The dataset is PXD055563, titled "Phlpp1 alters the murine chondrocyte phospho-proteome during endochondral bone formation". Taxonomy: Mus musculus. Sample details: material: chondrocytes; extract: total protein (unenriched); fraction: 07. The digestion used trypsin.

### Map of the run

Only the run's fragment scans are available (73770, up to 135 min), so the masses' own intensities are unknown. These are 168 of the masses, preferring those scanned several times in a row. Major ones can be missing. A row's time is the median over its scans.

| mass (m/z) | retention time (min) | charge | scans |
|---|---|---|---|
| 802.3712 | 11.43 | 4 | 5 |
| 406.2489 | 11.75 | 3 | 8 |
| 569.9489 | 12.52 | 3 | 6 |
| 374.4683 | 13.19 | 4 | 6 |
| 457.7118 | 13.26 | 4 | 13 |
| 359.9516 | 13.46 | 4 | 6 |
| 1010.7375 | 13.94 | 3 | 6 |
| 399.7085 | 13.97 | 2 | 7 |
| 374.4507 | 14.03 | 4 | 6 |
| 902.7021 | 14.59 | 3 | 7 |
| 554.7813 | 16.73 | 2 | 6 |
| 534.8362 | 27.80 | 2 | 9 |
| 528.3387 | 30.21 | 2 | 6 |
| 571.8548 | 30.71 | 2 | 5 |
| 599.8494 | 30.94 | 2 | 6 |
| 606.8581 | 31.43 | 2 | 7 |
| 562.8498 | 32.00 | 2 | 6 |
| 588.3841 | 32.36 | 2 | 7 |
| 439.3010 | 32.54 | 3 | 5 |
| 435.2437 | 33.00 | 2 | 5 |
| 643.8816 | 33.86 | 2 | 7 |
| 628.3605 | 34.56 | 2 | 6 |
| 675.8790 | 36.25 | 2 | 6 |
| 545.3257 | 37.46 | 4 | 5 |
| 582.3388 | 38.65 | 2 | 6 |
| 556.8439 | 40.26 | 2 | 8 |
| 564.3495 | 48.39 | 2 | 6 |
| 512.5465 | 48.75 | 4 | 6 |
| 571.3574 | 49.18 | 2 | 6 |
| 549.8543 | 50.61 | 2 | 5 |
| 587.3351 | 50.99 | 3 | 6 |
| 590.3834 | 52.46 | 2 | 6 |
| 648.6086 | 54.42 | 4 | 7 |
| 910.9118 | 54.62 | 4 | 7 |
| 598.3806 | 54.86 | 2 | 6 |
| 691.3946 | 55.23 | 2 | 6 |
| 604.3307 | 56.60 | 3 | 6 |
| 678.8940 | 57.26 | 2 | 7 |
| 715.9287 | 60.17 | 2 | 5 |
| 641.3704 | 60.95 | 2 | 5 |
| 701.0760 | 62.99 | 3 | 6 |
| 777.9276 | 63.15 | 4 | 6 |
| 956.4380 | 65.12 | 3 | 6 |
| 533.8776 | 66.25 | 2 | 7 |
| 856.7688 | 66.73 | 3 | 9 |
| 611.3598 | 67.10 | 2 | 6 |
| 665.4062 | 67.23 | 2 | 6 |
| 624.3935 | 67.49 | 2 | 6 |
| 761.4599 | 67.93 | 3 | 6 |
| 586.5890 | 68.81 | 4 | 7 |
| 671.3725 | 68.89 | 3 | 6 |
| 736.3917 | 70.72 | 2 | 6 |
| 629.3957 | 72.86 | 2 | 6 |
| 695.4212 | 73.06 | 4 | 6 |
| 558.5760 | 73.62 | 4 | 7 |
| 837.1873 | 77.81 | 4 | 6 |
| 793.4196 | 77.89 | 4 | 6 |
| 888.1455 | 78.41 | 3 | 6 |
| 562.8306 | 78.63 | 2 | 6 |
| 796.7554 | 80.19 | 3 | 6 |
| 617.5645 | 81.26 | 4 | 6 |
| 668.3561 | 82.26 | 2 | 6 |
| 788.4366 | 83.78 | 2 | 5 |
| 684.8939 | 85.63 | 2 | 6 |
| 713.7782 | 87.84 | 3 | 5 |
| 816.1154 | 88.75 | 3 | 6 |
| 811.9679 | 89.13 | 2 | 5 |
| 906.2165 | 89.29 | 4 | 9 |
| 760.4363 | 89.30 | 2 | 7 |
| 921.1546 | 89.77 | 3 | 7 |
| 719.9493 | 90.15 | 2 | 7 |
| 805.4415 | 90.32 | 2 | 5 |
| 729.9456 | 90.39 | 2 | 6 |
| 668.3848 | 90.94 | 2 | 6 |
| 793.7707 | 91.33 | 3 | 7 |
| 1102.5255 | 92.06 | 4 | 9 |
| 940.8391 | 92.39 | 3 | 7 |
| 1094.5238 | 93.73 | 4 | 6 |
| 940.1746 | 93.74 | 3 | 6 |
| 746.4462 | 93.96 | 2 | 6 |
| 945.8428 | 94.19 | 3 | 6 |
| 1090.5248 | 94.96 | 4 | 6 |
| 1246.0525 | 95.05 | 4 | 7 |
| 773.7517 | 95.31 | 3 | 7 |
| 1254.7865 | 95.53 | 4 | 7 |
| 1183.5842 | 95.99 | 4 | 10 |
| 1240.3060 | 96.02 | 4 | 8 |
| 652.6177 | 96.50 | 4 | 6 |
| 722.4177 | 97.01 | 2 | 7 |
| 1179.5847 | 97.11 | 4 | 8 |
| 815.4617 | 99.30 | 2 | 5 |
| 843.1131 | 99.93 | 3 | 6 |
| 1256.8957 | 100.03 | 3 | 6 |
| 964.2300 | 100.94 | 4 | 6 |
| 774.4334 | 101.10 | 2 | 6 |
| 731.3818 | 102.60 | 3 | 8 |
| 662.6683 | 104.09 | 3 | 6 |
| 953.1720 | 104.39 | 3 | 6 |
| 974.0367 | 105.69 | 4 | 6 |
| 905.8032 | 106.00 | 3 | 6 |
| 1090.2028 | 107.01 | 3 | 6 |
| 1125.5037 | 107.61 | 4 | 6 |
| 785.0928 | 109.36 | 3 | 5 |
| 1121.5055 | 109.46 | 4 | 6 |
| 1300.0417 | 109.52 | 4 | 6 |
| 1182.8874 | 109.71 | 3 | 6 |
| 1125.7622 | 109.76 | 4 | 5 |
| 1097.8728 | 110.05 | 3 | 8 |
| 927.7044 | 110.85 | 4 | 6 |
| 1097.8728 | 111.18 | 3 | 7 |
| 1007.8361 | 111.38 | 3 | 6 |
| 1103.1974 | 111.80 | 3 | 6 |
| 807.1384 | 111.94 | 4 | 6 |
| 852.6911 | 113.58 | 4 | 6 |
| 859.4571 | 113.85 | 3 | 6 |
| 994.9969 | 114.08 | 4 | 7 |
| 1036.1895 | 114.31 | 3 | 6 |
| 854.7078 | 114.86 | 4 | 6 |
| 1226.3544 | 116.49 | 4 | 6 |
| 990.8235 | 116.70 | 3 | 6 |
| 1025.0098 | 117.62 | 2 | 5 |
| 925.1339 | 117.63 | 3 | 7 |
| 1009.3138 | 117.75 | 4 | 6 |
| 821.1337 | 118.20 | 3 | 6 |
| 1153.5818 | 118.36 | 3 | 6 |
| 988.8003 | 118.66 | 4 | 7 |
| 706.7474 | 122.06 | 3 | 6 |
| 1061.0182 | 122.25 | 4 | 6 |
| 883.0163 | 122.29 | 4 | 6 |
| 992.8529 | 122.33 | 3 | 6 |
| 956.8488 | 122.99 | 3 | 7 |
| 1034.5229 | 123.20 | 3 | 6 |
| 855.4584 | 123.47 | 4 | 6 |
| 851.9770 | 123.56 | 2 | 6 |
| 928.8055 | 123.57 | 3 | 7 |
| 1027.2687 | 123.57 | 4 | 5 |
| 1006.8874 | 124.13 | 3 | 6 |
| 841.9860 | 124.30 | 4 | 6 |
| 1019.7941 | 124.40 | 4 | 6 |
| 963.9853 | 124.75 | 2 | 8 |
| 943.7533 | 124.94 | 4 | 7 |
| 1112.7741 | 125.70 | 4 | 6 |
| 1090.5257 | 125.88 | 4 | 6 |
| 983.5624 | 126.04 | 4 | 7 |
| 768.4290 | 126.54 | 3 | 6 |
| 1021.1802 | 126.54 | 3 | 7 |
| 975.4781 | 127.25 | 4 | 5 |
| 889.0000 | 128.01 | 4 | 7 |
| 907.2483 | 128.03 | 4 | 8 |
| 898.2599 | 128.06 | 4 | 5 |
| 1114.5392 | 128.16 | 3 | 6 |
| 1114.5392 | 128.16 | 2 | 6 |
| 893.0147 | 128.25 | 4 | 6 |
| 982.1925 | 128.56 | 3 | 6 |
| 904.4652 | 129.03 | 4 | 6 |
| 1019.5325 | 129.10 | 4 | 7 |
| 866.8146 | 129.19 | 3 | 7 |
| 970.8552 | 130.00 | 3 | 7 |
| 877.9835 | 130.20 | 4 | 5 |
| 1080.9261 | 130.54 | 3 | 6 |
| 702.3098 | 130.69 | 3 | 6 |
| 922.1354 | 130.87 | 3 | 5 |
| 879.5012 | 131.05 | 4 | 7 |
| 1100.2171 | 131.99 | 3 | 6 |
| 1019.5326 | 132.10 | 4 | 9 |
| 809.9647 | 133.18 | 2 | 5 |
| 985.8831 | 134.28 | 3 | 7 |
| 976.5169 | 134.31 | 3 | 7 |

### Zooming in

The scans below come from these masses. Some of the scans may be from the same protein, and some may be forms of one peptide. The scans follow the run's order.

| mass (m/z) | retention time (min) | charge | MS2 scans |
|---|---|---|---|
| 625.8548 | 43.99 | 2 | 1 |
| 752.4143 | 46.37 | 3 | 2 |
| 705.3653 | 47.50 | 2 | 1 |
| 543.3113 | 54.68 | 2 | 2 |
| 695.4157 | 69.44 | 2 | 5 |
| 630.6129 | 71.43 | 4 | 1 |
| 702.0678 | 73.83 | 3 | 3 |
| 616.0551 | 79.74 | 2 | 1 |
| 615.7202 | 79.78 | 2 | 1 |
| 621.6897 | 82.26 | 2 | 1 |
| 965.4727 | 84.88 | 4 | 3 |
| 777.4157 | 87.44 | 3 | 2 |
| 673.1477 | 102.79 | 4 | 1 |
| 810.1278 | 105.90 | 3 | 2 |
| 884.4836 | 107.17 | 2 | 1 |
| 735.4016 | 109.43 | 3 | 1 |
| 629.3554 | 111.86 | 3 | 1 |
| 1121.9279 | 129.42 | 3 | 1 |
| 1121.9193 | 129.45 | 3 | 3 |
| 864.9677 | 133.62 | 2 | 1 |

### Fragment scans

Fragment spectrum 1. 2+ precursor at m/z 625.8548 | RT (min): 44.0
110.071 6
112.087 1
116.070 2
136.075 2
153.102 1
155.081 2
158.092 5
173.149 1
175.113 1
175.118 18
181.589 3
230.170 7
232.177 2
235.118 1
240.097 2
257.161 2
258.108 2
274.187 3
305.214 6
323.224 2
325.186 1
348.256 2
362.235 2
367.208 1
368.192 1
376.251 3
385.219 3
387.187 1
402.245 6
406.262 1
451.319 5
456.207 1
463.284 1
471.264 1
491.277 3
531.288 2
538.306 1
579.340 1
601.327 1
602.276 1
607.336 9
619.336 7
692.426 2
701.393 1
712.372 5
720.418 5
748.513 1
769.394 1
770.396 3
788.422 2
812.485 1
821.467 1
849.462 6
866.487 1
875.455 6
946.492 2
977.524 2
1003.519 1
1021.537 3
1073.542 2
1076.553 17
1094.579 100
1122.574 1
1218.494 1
What it could be:
* (tmtpro)-ASSGLEQVR (very strong, 99%)
Fragment annotation: [(175.118, "y1"), (607.336, "b4"), (402.245, "y3"), (875.455, "y8"), (305.214, "cleaved tag"), (849.462, "b6"), (158.092, "y1-17"), (720.418, "b5"), (376.251, "b1"), (385.219, "y3-17"), (274.187, "y2"), (348.256, "a1"), (788.422, "y7"), (257.161, "y2-17"), (692.426, "a5"), (977.524, "b7"), (531.288, "y4"), (463.284, "b2"), (701.393, "y6"), (112.087, "imm. R-17"), (579.340, "a4"), (387.187, "internal SGLE"), (821.467, "a6")]
Likely also present: (tmtpro)-GEAGAQGPMGPSGPAGAR [z=3] - y5 471.264, b2 491.277, b4 619.336, y8 712.372, y9 769.394

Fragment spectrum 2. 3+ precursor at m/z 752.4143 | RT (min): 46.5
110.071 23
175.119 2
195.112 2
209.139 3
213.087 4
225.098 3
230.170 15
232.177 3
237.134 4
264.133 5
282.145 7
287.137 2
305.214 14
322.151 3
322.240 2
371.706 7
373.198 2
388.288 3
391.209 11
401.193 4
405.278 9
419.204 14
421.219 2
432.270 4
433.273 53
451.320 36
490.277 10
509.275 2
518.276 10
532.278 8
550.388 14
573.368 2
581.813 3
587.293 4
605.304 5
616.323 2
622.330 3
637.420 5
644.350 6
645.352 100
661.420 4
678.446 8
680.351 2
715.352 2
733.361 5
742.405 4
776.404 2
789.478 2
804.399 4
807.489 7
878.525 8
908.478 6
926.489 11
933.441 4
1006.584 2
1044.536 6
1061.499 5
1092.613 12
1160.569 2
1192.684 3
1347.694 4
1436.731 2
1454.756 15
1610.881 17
What it could be:
* (tmtpro)-QPDPPSHVSQAEQVK(tmtpro) (very strong, 99%)
Fragment annotation: [(645.352, "b3"), (433.273, "b1"), (451.320, "y1"), (110.071, "imm. H"), (1610.881, "y12"), (550.388, "y2"), (305.214, "cleaved tag"), (419.204, "internal PPSH"), (926.489, "b6"), (518.276, "internal PPSHV"), (405.278, "a1"), (532.278, "b7^2"), (678.446, "y3"), (878.525, "y5"), (282.145, "internal PPS"), (807.489, "y4"), (908.478, "b6-18"), (605.304, "internal PPSHVS"), (264.133, "internal PPS-18"), (742.405, "b4"), (213.087, "internal PD"), (661.420, "y3-17"), (237.134, "internal HV"), (209.139, "internal HV-28"), (581.813, "b8^2"), (225.098, "internal SH"), (322.151, "internal PSH"), (1192.684, "y8"), (1006.584, "y6"), (195.112, "internal PP"), (287.137, "internal SQA"), (789.478, "y4-18"), (421.219, "internal PSHV"), (616.323, "b9-18^2"), (680.351, "b10-18^2")]

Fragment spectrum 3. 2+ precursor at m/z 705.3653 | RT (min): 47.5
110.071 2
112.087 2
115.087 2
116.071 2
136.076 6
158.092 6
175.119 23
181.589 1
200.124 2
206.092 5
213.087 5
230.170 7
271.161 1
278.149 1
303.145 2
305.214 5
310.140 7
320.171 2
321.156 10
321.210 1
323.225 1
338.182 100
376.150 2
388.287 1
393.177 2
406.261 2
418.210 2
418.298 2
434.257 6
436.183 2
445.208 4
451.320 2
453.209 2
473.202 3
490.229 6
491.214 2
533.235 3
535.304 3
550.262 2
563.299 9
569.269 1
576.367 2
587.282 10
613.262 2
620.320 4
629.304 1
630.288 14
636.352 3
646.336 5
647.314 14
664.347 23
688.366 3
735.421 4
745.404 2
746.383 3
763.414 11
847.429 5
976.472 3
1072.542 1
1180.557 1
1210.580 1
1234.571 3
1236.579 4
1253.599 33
What it could be:
* (tmtpro)-EETVPPDYR (very strong, 99%)
Fragment annotation: [(338.182, "y2"), (664.347, "b3"), (175.119, "y1"), (630.288, "y5-17"), (647.314, "y5"), (763.414, "b4"), (321.156, "y2-17"), (563.299, "b2"), (310.140, "internal PPD"), (136.076, "imm. Y"), (158.092, "y1-17"), (434.257, "b1"), (646.336, "b3-18"), (847.429, "y7"), (305.214, "cleaved tag"), (213.087, "internal PD"), (735.421, "a4"), (746.383, "y6"), (976.472, "y8"), (636.352, "a3"), (533.235, "y4-17"), (473.202, "internal PPDY"), (535.304, "a2"), (453.209, "y3"), (320.171, "y2-18"), (745.404, "b4-18"), (376.150, "internal PDY"), (436.183, "y3-17"), (112.087, "imm. R-17"), (406.261, "a1"), (550.262, "y4"), (1072.542, "b7"), (629.304, "y5-18")]

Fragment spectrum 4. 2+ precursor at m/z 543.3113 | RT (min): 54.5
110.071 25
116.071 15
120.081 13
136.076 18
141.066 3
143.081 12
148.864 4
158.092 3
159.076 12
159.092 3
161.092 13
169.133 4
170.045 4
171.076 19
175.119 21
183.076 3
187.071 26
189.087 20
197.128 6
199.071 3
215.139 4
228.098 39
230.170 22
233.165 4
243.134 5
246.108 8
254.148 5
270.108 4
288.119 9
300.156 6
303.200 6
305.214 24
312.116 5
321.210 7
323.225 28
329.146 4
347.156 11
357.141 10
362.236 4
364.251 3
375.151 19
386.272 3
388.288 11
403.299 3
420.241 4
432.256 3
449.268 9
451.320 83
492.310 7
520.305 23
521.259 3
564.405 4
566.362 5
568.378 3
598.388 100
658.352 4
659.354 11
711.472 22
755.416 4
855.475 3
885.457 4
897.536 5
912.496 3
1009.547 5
What it could be:
* STGEIFK(tmtpro) (strong, 95%)
Fragment annotation: [(598.388, "y2"), (451.320, "y1"), (228.098, "b3-18"), (187.071, "internal GE"), (305.214, "cleaved tag"), (711.472, "y3"), (189.087, "b2"), (171.076, "b2-18"), (375.151, "b4"), (161.092, "a2"), (120.081, "imm. F"), (159.076, "internal TG"), (347.156, "a4"), (357.141, "b4-18"), (449.268, "y5^2"), (288.119, "internal TGE"), (246.108, "b3"), (300.156, "internal GEI"), (243.134, "internal EI"), (897.536, "y5"), (215.139, "internal EI-28"), (270.108, "internal TGE-18"), (141.066, "internal TG-18")]

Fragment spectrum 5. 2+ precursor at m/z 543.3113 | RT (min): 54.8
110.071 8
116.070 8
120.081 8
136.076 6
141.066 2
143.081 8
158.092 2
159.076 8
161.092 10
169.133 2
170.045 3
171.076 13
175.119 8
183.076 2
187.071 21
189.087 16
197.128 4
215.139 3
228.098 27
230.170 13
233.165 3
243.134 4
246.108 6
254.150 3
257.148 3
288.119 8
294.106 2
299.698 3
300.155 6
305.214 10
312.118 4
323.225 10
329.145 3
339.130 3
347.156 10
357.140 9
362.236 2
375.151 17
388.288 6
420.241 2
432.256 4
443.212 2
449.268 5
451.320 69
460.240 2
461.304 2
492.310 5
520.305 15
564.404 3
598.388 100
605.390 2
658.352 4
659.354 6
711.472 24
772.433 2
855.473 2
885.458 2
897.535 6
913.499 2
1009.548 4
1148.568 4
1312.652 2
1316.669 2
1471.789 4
Same precursor as scan 4 and at about the same time. The peaks in common include scan 4's b2, b3, b4, y1, y2, y3, y5 and y5^2.
What it could be:
* STGEIFK(tmtpro) (strong, 95%)
Fragment annotation: [(598.388, "y2"), (451.320, "y1"), (228.098, "b3-18"), (711.472, "y3"), (187.071, "internal GE"), (375.151, "b4"), (189.087, "b2"), (171.076, "b2-18"), (347.156, "a4"), (305.214, "cleaved tag"), (161.092, "a2"), (357.140, "b4-18"), (120.081, "imm. F"), (159.076, "internal TG"), (288.119, "internal TGE"), (246.108, "b3"), (300.155, "internal GEI"), (897.535, "y5"), (449.268, "y5^2"), (243.134, "internal EI"), (215.139, "internal EI-28"), (141.066, "internal TG-18")]

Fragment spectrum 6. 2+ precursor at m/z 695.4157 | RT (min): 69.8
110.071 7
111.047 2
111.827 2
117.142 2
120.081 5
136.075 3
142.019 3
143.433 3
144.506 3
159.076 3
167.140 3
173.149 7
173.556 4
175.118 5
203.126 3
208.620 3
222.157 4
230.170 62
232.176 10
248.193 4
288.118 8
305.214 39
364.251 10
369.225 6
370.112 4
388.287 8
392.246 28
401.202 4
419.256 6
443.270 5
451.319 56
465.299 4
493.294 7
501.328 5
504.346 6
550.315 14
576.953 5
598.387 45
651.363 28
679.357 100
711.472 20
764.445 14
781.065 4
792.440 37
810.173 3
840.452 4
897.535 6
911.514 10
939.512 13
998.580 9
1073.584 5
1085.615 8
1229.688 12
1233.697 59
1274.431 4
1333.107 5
Relative to scan 4, this peptide measures about 304.21 Da heavier. Recurring here: that scan's y1, y2, y3 and y5. Moved by the same mass: scan 4's b2 to 493.294, b3 to 550.315, b4 to 679.357.
What it could be:
* (tmtpro)-STGEIFK(tmtpro) (very strong, 99%)
Fragment annotation: [(679.357, "b4"), (451.319, "y1"), (598.387, "y2"), (305.214, "cleaved tag"), (792.440, "b5"), (392.246, "b1"), (651.363, "a4"), (711.472, "y3"), (550.315, "b3"), (764.445, "a5"), (939.512, "b6"), (364.251, "a1"), (911.514, "a6"), (998.580, "y6"), (288.118, "internal TGE"), (493.294, "b2"), (897.535, "y5"), (120.081, "imm. F"), (401.202, "internal TGEI"), (465.299, "a2"), (159.076, "internal TG")]

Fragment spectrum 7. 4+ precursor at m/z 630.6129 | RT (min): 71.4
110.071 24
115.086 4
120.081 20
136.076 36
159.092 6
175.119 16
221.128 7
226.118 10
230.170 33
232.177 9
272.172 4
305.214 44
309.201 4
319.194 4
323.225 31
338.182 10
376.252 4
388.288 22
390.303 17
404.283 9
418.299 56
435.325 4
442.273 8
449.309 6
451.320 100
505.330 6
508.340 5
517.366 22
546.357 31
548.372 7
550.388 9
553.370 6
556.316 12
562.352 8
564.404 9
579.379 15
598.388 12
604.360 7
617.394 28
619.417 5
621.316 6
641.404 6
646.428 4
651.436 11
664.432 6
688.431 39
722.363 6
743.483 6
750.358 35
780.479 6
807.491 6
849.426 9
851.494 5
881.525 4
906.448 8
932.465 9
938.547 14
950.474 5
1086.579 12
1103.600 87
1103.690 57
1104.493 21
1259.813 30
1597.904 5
What it could be:
* (tmtpro)-LQAAYAGDK(tmtpro)ADDIQK(tmtpro) (very strong, 99%)
Fragment annotation: [(451.320, "y1"), (418.299, "b1"), (305.214, "cleaved tag"), (688.431, "b4"), (136.076, "imm. Y"), (546.357, "b2"), (617.394, "b3"), (390.303, "a1"), (579.379, "y2"), (562.352, "y2-17"), (807.491, "y4"), (851.494, "b5")]

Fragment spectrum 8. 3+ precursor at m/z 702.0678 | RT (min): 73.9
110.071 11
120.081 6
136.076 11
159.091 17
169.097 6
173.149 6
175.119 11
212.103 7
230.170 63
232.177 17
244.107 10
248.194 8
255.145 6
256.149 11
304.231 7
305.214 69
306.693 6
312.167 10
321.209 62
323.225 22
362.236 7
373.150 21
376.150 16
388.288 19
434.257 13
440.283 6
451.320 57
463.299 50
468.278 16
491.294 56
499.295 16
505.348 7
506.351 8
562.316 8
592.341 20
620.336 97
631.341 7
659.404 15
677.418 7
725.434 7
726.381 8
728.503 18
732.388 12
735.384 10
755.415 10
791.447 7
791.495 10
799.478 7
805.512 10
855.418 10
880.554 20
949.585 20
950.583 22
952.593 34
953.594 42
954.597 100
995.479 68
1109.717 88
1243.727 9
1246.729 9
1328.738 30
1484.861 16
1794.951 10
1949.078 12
What it could be:
* (tmtpro)-WEPYDPEK(tmtpro)K(tmtpro) (very strong, 98%)
Fragment annotation: [(620.336, "b2"), (1109.717, "y4"), (305.214, "cleaved tag"), (995.479, "b5"), (451.320, "y1"), (491.294, "b1"), (463.299, "a1"), (592.341, "a2"), (159.091, "imm. W"), (1484.861, "y7"), (376.150, "internal PYD"), (659.404, "internal PEK(tmtpro)"), (136.076, "imm. Y")]

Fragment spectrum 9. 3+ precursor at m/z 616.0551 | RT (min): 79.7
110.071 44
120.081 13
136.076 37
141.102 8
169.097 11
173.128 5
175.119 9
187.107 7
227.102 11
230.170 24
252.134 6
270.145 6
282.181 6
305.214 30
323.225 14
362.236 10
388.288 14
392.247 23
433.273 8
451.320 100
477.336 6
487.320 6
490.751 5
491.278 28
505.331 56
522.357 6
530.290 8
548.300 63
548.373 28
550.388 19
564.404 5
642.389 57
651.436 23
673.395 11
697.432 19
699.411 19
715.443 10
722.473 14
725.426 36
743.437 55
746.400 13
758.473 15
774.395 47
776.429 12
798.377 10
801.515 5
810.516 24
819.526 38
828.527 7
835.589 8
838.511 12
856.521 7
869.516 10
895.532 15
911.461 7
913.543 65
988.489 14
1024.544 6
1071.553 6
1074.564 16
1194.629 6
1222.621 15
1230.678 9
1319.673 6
What it could be:
* (tmtpro)-SIHTLGLPATVK(tmtpro) at M+1 (very strong, 99%)
Fragment annotation: [(451.320, "y1"), (913.543, "b6"), (642.389, "b3"), (505.331, "b2"), (743.437, "b4"), (110.071, "imm. H"), (819.526, "y5"), (725.426, "b4-18"), (305.214, "cleaved tag"), (651.436, "y3"), (392.247, "b1"), (550.388, "y2"), (895.532, "b6-18"), (722.473, "y4"), (838.511, "b5-18"), (169.097, "internal PA"), (715.443, "a4"), (141.102, "internal PA-28"), (856.521, "b5"), (828.527, "a5"), (487.320, "b2-18"), (282.181, "internal LPA"), (252.134, "internal PAT-18"), (477.336, "a2"), (270.145, "internal PAT"), (801.515, "y5-18")]

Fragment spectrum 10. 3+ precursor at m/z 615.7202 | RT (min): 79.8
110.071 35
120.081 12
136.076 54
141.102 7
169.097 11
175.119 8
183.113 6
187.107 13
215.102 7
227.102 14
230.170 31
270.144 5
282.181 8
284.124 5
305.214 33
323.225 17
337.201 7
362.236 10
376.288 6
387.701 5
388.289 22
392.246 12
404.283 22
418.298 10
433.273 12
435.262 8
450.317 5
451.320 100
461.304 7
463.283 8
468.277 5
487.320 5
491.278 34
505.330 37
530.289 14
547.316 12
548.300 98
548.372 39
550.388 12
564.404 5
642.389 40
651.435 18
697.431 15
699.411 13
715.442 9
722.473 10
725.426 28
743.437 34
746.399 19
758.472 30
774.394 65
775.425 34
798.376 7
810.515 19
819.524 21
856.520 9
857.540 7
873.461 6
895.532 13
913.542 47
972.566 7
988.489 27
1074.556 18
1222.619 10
What it could be:
* (tmtpro)-SIHTLGLPATVK(tmtpro) (very strong, 99%)
Fragment annotation: [(451.320, "y1"), (913.542, "b6"), (642.389, "b3"), (505.330, "b2"), (110.071, "imm. H"), (743.437, "b4"), (305.214, "cleaved tag"), (725.426, "b4-18"), (819.524, "y5"), (651.435, "y3"), (895.532, "b6-18"), (550.388, "y2"), (392.246, "b1"), (722.473, "y4"), (856.520, "b5"), (715.442, "a4"), (282.181, "internal LPA"), (270.144, "internal PAT"), (487.320, "b2-18")]

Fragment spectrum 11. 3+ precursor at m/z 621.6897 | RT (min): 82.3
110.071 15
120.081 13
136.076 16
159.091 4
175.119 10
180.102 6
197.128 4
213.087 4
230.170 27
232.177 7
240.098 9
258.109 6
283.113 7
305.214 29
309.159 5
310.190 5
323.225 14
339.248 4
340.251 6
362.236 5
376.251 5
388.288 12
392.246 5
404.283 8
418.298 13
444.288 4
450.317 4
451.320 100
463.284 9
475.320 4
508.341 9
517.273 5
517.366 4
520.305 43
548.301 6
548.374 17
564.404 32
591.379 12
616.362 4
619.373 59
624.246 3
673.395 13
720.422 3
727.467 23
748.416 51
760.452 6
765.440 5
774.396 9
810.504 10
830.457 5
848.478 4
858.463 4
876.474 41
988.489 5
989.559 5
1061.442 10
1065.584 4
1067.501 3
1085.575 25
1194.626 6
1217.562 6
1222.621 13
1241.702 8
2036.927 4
What it could be:
* (tmtpro)-SAGVEQLM(ox)YIK(tmtpro) (very strong, 99%)
Fragment annotation: [(451.320, "y1"), (619.373, "b4"), (748.416, "b5"), (520.305, "b3"), (876.474, "b6"), (564.404, "y2"), (305.214, "cleaved tag"), (727.467, "y3"), (136.076, "imm. Y"), (591.379, "a4"), (810.504, "y4-64"), (240.098, "internal EQ-18"), (463.284, "b2"), (258.109, "internal EQ"), (392.246, "b1"), (989.559, "b7"), (848.478, "a6"), (858.463, "b6-18"), (720.422, "a5")]

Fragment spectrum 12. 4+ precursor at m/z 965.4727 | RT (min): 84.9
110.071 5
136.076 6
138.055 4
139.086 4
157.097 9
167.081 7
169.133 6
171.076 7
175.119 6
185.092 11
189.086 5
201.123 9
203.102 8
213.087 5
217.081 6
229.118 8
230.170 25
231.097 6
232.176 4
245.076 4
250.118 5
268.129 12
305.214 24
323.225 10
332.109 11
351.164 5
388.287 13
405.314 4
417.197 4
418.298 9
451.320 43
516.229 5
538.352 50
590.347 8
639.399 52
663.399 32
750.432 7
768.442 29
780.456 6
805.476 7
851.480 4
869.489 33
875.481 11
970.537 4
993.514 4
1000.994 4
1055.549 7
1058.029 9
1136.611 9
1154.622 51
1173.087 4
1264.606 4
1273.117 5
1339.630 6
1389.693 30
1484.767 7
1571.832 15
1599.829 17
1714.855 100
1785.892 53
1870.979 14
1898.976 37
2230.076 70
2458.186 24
What it could be:
* TEK(tmtpro)PDQDRDPIDALSEDLDSC(cam)PSTTETSK(tmtpro) (very strong, 99%)
Fragment annotation: [(1714.855, "b12"), (2230.076, "b17"), (1785.892, "b13"), (639.399, "y3"), (1154.622, "y8"), (538.352, "y2"), (451.320, "y1"), (1898.976, "b14"), (869.489, "y5"), (663.399, "b3"), (1389.693, "b9"), (768.442, "y4"), (2458.186, "b19"), (305.214, "cleaved tag"), (1599.829, "b11"), (1571.832, "a11"), (1870.979, "a14"), (185.092, "internal PS"), (332.109, "internal SED"), (875.481, "b5"), (1058.029, "b16^2"), (1136.611, "y8-18"), (201.123, "internal LS"), (157.097, "internal PS-28"), (203.102, "a2"), (229.118, "internal ID"), (750.432, "y4-18"), (167.081, "internal PS-18"), (171.076, "internal ST-18"), (231.097, "b2"), (217.081, "internal SE"), (189.086, "internal ST"), (516.229, "internal PSTTE"), (213.087, "b2-18"), (1273.117, "b20^2"), (993.514, "b15^2"), (245.076, "internal ED"), (851.480, "y5-18"), (970.537, "y6"), (1264.606, "b20-17^2")]

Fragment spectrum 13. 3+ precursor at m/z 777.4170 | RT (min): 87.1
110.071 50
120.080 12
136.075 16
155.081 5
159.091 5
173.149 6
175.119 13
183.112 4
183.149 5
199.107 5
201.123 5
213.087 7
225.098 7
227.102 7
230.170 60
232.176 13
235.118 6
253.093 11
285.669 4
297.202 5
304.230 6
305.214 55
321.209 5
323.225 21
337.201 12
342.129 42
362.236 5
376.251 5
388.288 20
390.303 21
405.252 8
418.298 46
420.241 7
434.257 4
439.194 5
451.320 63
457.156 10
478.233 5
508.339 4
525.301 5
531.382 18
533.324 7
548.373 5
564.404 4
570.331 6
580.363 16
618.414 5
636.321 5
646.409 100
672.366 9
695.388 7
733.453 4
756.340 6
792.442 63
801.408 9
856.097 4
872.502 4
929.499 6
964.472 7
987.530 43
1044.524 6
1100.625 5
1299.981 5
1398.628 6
What it could be:
* (tmtpro)-LLDPEDISVDHPDEK(tmtpro) (very strong, 99%)
Fragment annotation: [(646.409, "b3"), (792.442, "y4"), (451.320, "y1"), (305.214, "cleaved tag"), (110.071, "imm. H"), (418.298, "b1"), (987.530, "b6"), (342.129, "internal DPE"), (390.303, "a1"), (531.382, "b2"), (580.363, "y2"), (253.093, "internal DH"), (457.156, "internal DPED"), (672.366, "y9^2"), (213.087, "internal DP"), (225.098, "internal DH-28"), (227.102, "internal PE"), (695.388, "y3"), (1044.524, "y6"), (929.499, "y5"), (235.118, "internal HP"), (201.123, "internal IS"), (618.414, "a3"), (439.194, "internal SVDH"), (1100.625, "b7"), (199.107, "internal PE-28"), (183.112, "internal IS-18"), (872.502, "b5")]

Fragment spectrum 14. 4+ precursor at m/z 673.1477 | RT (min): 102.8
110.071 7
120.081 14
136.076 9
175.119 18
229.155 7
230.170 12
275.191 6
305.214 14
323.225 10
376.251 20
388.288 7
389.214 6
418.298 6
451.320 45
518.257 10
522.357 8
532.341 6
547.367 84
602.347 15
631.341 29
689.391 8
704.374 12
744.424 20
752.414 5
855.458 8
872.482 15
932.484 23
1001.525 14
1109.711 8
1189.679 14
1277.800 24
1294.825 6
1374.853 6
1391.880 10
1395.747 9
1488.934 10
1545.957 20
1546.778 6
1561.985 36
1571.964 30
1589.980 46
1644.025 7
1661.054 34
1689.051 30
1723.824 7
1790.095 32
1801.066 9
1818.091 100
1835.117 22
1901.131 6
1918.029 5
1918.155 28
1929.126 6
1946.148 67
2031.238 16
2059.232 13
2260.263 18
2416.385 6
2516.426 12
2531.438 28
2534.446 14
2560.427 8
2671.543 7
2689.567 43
What it could be:
* (tmtpro)-RVVLPTRPAPPTVEQILEDVR (very strong, 99%)
Fragment annotation: [(1818.091, "b14"), (1946.148, "b15"), (1589.980, "b12"), (2689.567, "precursor"), (1561.985, "a12"), (1661.054, "a13"), (1790.095, "a14"), (1571.964, "b12-18"), (1689.051, "b13"), (631.341, "y5"), (1918.155, "a15"), (1277.800, "b9-17"), (744.424, "y6"), (376.251, "b7^3"), (175.119, "y1"), (2031.238, "a16"), (872.482, "y7"), (1001.525, "y8"), (305.214, "cleaved tag"), (2059.232, "b16"), (1391.880, "b10"), (1488.934, "b11"), (518.257, "y4"), (1395.747, "y12"), (1801.066, "b14-17"), (1109.711, "b7-17"), (855.458, "y7-17"), (1294.825, "b9"), (389.214, "y3"), (1374.853, "b10-17"), (2416.385, "b19"), (1929.126, "b15-17"), (1918.029, "y17")]

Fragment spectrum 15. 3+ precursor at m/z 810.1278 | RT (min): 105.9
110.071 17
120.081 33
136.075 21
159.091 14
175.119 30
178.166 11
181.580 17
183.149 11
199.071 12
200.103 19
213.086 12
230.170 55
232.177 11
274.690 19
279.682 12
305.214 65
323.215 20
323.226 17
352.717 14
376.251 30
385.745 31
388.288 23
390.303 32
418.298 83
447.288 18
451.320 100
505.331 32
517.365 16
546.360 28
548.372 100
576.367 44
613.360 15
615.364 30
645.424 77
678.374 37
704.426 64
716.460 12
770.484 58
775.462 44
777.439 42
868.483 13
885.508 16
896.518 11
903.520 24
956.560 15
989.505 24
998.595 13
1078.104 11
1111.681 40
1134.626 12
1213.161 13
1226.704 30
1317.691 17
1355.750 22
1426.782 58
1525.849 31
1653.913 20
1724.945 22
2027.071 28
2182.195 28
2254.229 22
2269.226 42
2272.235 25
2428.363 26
What it could be:
* (tmtpro)-LSAQAQVAEDILDK(tmtpro)YR (very strong, 99%)
Fragment annotation: [(548.372, "a3"), (418.298, "b1"), (305.214, "cleaved tag"), (704.426, "b4"), (770.484, "y3"), (1426.782, "y9"), (576.367, "b3"), (775.462, "b5"), (1111.681, "y6"), (678.374, "y8^2"), (505.331, "b2"), (390.303, "a1"), (385.745, "y3^2"), (1525.849, "y10"), (175.119, "y1"), (1226.704, "y7"), (2428.363, "precursor"), (903.520, "b6"), (1724.945, "y12"), (1355.750, "y8"), (136.075, "imm. Y"), (1653.913, "y11"), (200.103, "internal AQ"), (1317.691, "b10"), (885.508, "y4"), (998.595, "y5"), (868.483, "y4-17")]

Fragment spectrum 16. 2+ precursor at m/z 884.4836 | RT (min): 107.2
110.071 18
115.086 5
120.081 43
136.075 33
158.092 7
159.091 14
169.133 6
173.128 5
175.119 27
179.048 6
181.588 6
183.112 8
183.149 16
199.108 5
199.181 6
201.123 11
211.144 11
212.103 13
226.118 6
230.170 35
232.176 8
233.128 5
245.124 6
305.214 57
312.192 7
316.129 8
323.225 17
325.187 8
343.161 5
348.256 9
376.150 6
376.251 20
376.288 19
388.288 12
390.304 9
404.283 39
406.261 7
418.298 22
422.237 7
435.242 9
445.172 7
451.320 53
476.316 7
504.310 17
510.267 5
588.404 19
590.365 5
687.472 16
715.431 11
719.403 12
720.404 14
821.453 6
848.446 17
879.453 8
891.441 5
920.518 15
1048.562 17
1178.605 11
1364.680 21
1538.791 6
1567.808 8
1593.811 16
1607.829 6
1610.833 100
What it could be:
* (tmtpro)-VWEEVTPLTFSR (very strong, 99%)
Fragment annotation: [(305.214, "cleaved tag"), (120.081, "imm. F"), (404.283, "b1"), (175.119, "y1"), (1364.680, "y11"), (376.288, "a1"), (848.446, "b4"), (1048.562, "b6"), (920.518, "y8"), (720.404, "y6"), (159.091, "imm. W"), (719.403, "b3"), (1178.605, "y10"), (445.172, "internal WEE"), (158.092, "y1-17"), (312.192, "internal TPL"), (821.453, "y7"), (245.124, "y2-17"), (510.267, "y4"), (590.365, "b2")]

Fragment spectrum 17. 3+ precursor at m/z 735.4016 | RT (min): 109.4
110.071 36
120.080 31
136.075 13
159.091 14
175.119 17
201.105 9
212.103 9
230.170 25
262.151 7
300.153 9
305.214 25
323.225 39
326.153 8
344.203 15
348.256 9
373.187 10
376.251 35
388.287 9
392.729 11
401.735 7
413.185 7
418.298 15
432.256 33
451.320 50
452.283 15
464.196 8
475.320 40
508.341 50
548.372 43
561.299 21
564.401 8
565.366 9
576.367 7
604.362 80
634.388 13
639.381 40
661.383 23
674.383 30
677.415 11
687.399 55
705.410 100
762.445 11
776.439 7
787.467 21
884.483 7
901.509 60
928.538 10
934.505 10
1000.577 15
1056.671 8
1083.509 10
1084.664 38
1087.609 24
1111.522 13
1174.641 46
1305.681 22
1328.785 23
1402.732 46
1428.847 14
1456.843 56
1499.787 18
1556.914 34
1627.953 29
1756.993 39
What it could be:
* (tmtpro)-AVETPPMSSVNLLEGLSR (very strong, 99%)
Fragment annotation: [(705.410, "b4"), (604.362, "b3"), (901.509, "y8"), (687.399, "b4-18"), (1402.732, "y13"), (1174.641, "y11"), (475.320, "b2"), (376.251, "b1"), (432.256, "y4"), (674.383, "y6"), (305.214, "cleaved tag"), (1087.609, "y10"), (1305.681, "y12"), (561.299, "y5"), (787.467, "y7"), (1499.787, "y14"), (175.119, "y1"), (1000.577, "y9"), (677.415, "a4"), (300.153, "internal LEG"), (348.256, "a1"), (326.153, "internal PPM"), (884.483, "y8-17"), (262.151, "y2"), (413.185, "internal PPMS"), (576.367, "a3")]

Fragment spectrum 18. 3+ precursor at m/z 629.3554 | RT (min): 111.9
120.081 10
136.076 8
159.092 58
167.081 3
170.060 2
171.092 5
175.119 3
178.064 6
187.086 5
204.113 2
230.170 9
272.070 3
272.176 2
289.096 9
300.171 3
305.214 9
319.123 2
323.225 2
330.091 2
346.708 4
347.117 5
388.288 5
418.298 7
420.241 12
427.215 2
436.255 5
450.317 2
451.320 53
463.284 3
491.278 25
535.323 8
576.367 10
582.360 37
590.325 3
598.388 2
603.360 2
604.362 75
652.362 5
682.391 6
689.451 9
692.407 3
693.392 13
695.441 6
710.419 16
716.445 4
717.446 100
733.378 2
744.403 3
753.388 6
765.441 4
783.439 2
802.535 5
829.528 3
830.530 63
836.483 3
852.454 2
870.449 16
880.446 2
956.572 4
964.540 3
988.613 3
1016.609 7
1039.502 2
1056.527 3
What it could be:
* (tmtpro)-DALLLWC(cam)QMK(tmtpro) (very strong, 99%)
Fragment annotation: [(717.446, "b4"), (604.362, "b3"), (830.530, "b5"), (159.092, "imm. W"), (451.320, "y1"), (582.360, "y2"), (491.278, "b2"), (710.419, "y3"), (870.449, "y4"), (693.392, "y3-17"), (420.241, "b1"), (576.367, "a3"), (289.096, "internal C(cam)Q"), (305.214, "cleaved tag"), (689.451, "a4"), (1016.609, "b6"), (802.535, "a5"), (347.117, "internal WC(cam)"), (692.407, "y3-18"), (1056.527, "y5"), (463.284, "a2"), (988.613, "a6"), (300.171, "internal LW"), (1039.502, "y5-17"), (319.123, "internal WC(cam)-28"), (272.176, "internal LW-28"), (427.215, "y4-17^2")]

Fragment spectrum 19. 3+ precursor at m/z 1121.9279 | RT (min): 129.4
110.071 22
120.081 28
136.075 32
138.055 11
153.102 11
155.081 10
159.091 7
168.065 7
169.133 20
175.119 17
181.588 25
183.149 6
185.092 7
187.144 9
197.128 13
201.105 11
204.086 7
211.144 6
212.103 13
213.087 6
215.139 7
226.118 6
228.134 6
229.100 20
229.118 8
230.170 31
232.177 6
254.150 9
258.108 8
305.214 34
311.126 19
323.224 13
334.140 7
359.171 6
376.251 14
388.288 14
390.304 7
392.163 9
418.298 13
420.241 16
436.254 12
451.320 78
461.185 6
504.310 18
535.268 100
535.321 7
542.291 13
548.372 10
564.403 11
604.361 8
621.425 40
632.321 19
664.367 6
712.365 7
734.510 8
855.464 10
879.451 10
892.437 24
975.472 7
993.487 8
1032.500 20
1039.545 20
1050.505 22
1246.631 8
What it could be:
* (tmtpro)-DDPPYTGPVVLDPMYSTYLEALGIK(tmtpro) at M+1 (strong, 90%)
Fragment annotation: [(535.268, "b2"), (451.320, "y1"), (621.425, "y3"), (305.214, "cleaved tag"), (136.075, "imm. Y"), (892.437, "b5"), (1050.505, "b7"), (1032.500, "b7-18"), (632.321, "b3"), (420.241, "b1"), (564.403, "y2"), (392.163, "internal PMY"), (254.150, "internal GPV"), (1246.631, "b9"), (993.487, "b6"), (734.510, "y4"), (975.472, "b6-18")]

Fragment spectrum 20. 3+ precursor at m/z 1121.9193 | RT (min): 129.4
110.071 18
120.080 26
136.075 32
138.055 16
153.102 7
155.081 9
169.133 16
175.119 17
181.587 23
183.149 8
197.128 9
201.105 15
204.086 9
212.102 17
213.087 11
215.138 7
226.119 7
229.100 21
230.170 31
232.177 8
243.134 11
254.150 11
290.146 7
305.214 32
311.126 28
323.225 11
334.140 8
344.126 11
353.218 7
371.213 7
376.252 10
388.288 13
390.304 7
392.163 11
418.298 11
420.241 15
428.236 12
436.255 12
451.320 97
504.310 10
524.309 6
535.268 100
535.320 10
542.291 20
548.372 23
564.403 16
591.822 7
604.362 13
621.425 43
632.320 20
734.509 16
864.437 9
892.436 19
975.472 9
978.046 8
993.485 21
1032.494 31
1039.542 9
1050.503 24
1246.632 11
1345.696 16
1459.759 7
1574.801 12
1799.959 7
What it could be:
* (tmtpro)-DDPPYTGPVVLDPMYSTYLEALGIK(tmtpro) at M+1 (strong, 90%)
Fragment annotation: [(535.268, "b2"), (451.320, "y1"), (621.425, "y3"), (136.075, "imm. Y"), (305.214, "cleaved tag"), (1032.494, "b7-18"), (1050.503, "b7"), (229.100, "internal PM"), (993.485, "b6"), (632.320, "b3"), (892.436, "b5"), (734.509, "y4"), (169.133, "internal PV-28"), (564.403, "y2"), (1345.696, "b10"), (201.105, "internal PM-28"), (420.241, "b1"), (392.163, "internal PMY"), (213.087, "internal DP"), (243.134, "internal LE"), (254.150, "internal GPV"), (344.126, "internal DPM"), (1246.632, "b9"), (155.081, "internal GP"), (975.472, "b6-18"), (197.128, "internal PV"), (864.437, "a5"), (353.218, "internal GPVV"), (215.138, "internal LE-28"), (524.309, "internal PVVLD")]

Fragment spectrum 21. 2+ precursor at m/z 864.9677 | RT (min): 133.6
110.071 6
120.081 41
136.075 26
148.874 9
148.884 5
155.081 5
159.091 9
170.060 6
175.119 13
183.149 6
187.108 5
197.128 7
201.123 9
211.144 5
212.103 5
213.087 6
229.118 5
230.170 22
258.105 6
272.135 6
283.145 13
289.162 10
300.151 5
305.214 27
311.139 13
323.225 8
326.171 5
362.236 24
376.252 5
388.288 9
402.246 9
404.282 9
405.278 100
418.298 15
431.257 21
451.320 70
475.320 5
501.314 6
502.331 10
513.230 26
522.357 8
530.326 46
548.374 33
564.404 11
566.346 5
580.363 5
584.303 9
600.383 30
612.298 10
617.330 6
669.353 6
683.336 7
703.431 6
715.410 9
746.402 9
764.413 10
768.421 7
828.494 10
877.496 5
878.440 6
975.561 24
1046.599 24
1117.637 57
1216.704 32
What it could be:
* (tmtpro)-GC(triox)VAAFLDVVIGGR (strong, 90%)
Fragment annotation: [(1117.637, "y11"), (120.081, "imm. F"), (1216.704, "y12"), (600.383, "y6"), (305.214, "cleaved tag"), (513.230, "b2"), (1046.599, "y10"), (975.561, "y9"), (362.236, "b1"), (175.119, "y1"), (612.298, "b3"), (289.162, "y3"), (828.494, "y8"), (402.246, "y4"), (584.303, "a3"), (715.410, "y7"), (683.336, "b4"), (501.314, "y5"), (272.135, "y3-17")]

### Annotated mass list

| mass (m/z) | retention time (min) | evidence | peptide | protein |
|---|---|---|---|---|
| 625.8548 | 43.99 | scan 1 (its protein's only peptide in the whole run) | (tmtpro)-ASSGLEQVR | Tmem234 (rests on one peptide) |
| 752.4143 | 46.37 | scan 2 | (tmtpro)-QPDPPSHVSQAEQVK(tmtpro) | Cast |
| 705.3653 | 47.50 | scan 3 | (tmtpro)-EETVPPDYR | Cast |
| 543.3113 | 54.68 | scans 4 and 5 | STGEIFK(tmtpro) | Cast |
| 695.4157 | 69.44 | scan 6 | (tmtpro)-STGEIFK(tmtpro) | Cast |
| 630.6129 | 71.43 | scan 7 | (tmtpro)-LQAAYAGDK(tmtpro)ADDIQK(tmtpro) | Sptbn1 |
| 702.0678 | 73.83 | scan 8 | (tmtpro)-WEPYDPEK(tmtpro)K(tmtpro) | Fam50a (or a close relative) |
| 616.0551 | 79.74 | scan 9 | (tmtpro)-SIHTLGLPATVK(tmtpro) at M+1 | Mmp3 |
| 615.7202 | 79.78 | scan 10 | (tmtpro)-SIHTLGLPATVK(tmtpro) | Mmp3 |
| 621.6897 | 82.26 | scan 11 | (tmtpro)-SAGVEQLM(ox)YIK(tmtpro) | Fam50a |
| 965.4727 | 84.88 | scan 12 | TEK(tmtpro)PDQDRDPIDALSEDLDSC(cam)PSTTETSK(tmtpro) | Cast |
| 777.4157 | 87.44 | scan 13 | (tmtpro)-LLDPEDISVDHPDEK(tmtpro) | Sptbn1 |
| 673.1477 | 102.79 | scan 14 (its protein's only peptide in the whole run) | (tmtpro)-RVVLPTRPAPPTVEQILEDVR | UPF0449 protein C19orf25 homolog (Q9D7E4) (rests on one peptide) |
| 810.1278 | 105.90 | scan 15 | (tmtpro)-LSAQAQVAEDILDK(tmtpro)YR | Gapvd1 |
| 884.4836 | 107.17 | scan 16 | (tmtpro)-VWEEVTPLTFSR | Mmp3 (or a close relative) |
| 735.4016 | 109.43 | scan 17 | (tmtpro)-AVETPPMSSVNLLEGLSR | Gapvd1 |
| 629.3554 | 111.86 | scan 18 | (tmtpro)-DALLLWC(cam)QMK(tmtpro) | Sptbn1 (or a close relative) |
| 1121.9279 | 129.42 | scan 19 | (tmtpro)-DDPPYTGPVVLDPMYSTYLEALGIK(tmtpro) at M+1 | Cast |
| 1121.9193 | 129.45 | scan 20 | (tmtpro)-DDPPYTGPVVLDPMYSTYLEALGIK(tmtpro) at M+1 | Cast |
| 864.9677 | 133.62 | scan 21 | (tmtpro)-GC(triox)VAAFLDVVIGGR | Gapvd1 |

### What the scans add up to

- Scans 2, 3, 4, 5, 6, 12, 19 and 20: 5 peptides of Calpastatin (Cast, P51125). These scans cover residues 254-278, 335-341, 382-396, 552-560 and 716-744 of its 788 residues.
- Scans 7, 13 and 18: 3 peptides of Spectrin beta chain, non-erythrocytic 1 (Sptbn1, Q62261). These scans cover residues 177-186, 250-264 and 1870-1884 of its 2363 residues. 1 of the peptides could also come from a close relative.
- Scans 8 and 11: 2 peptides of Protein FAM50A (Fam50a, Q9WV03). These scans cover residues 243-253 and 324-332 of its 339 residues. 1 of the peptides could also come from a close relative.
- Scans 9, 10 and 16: 2 peptides of Stromelysin-1 (Mmp3, P28862). These scans cover residues 140-151 and 375-386 of its 477 residues. 1 of the peptides could also come from a close relative.
- Scans 15, 17 and 21: 3 peptides of GTPase-activating protein and VPS9 domain-containing protein 1 (Gapvd1, Q6PAR5). These scans cover residues 373-404 and 1020-1035 of its 1458 residues.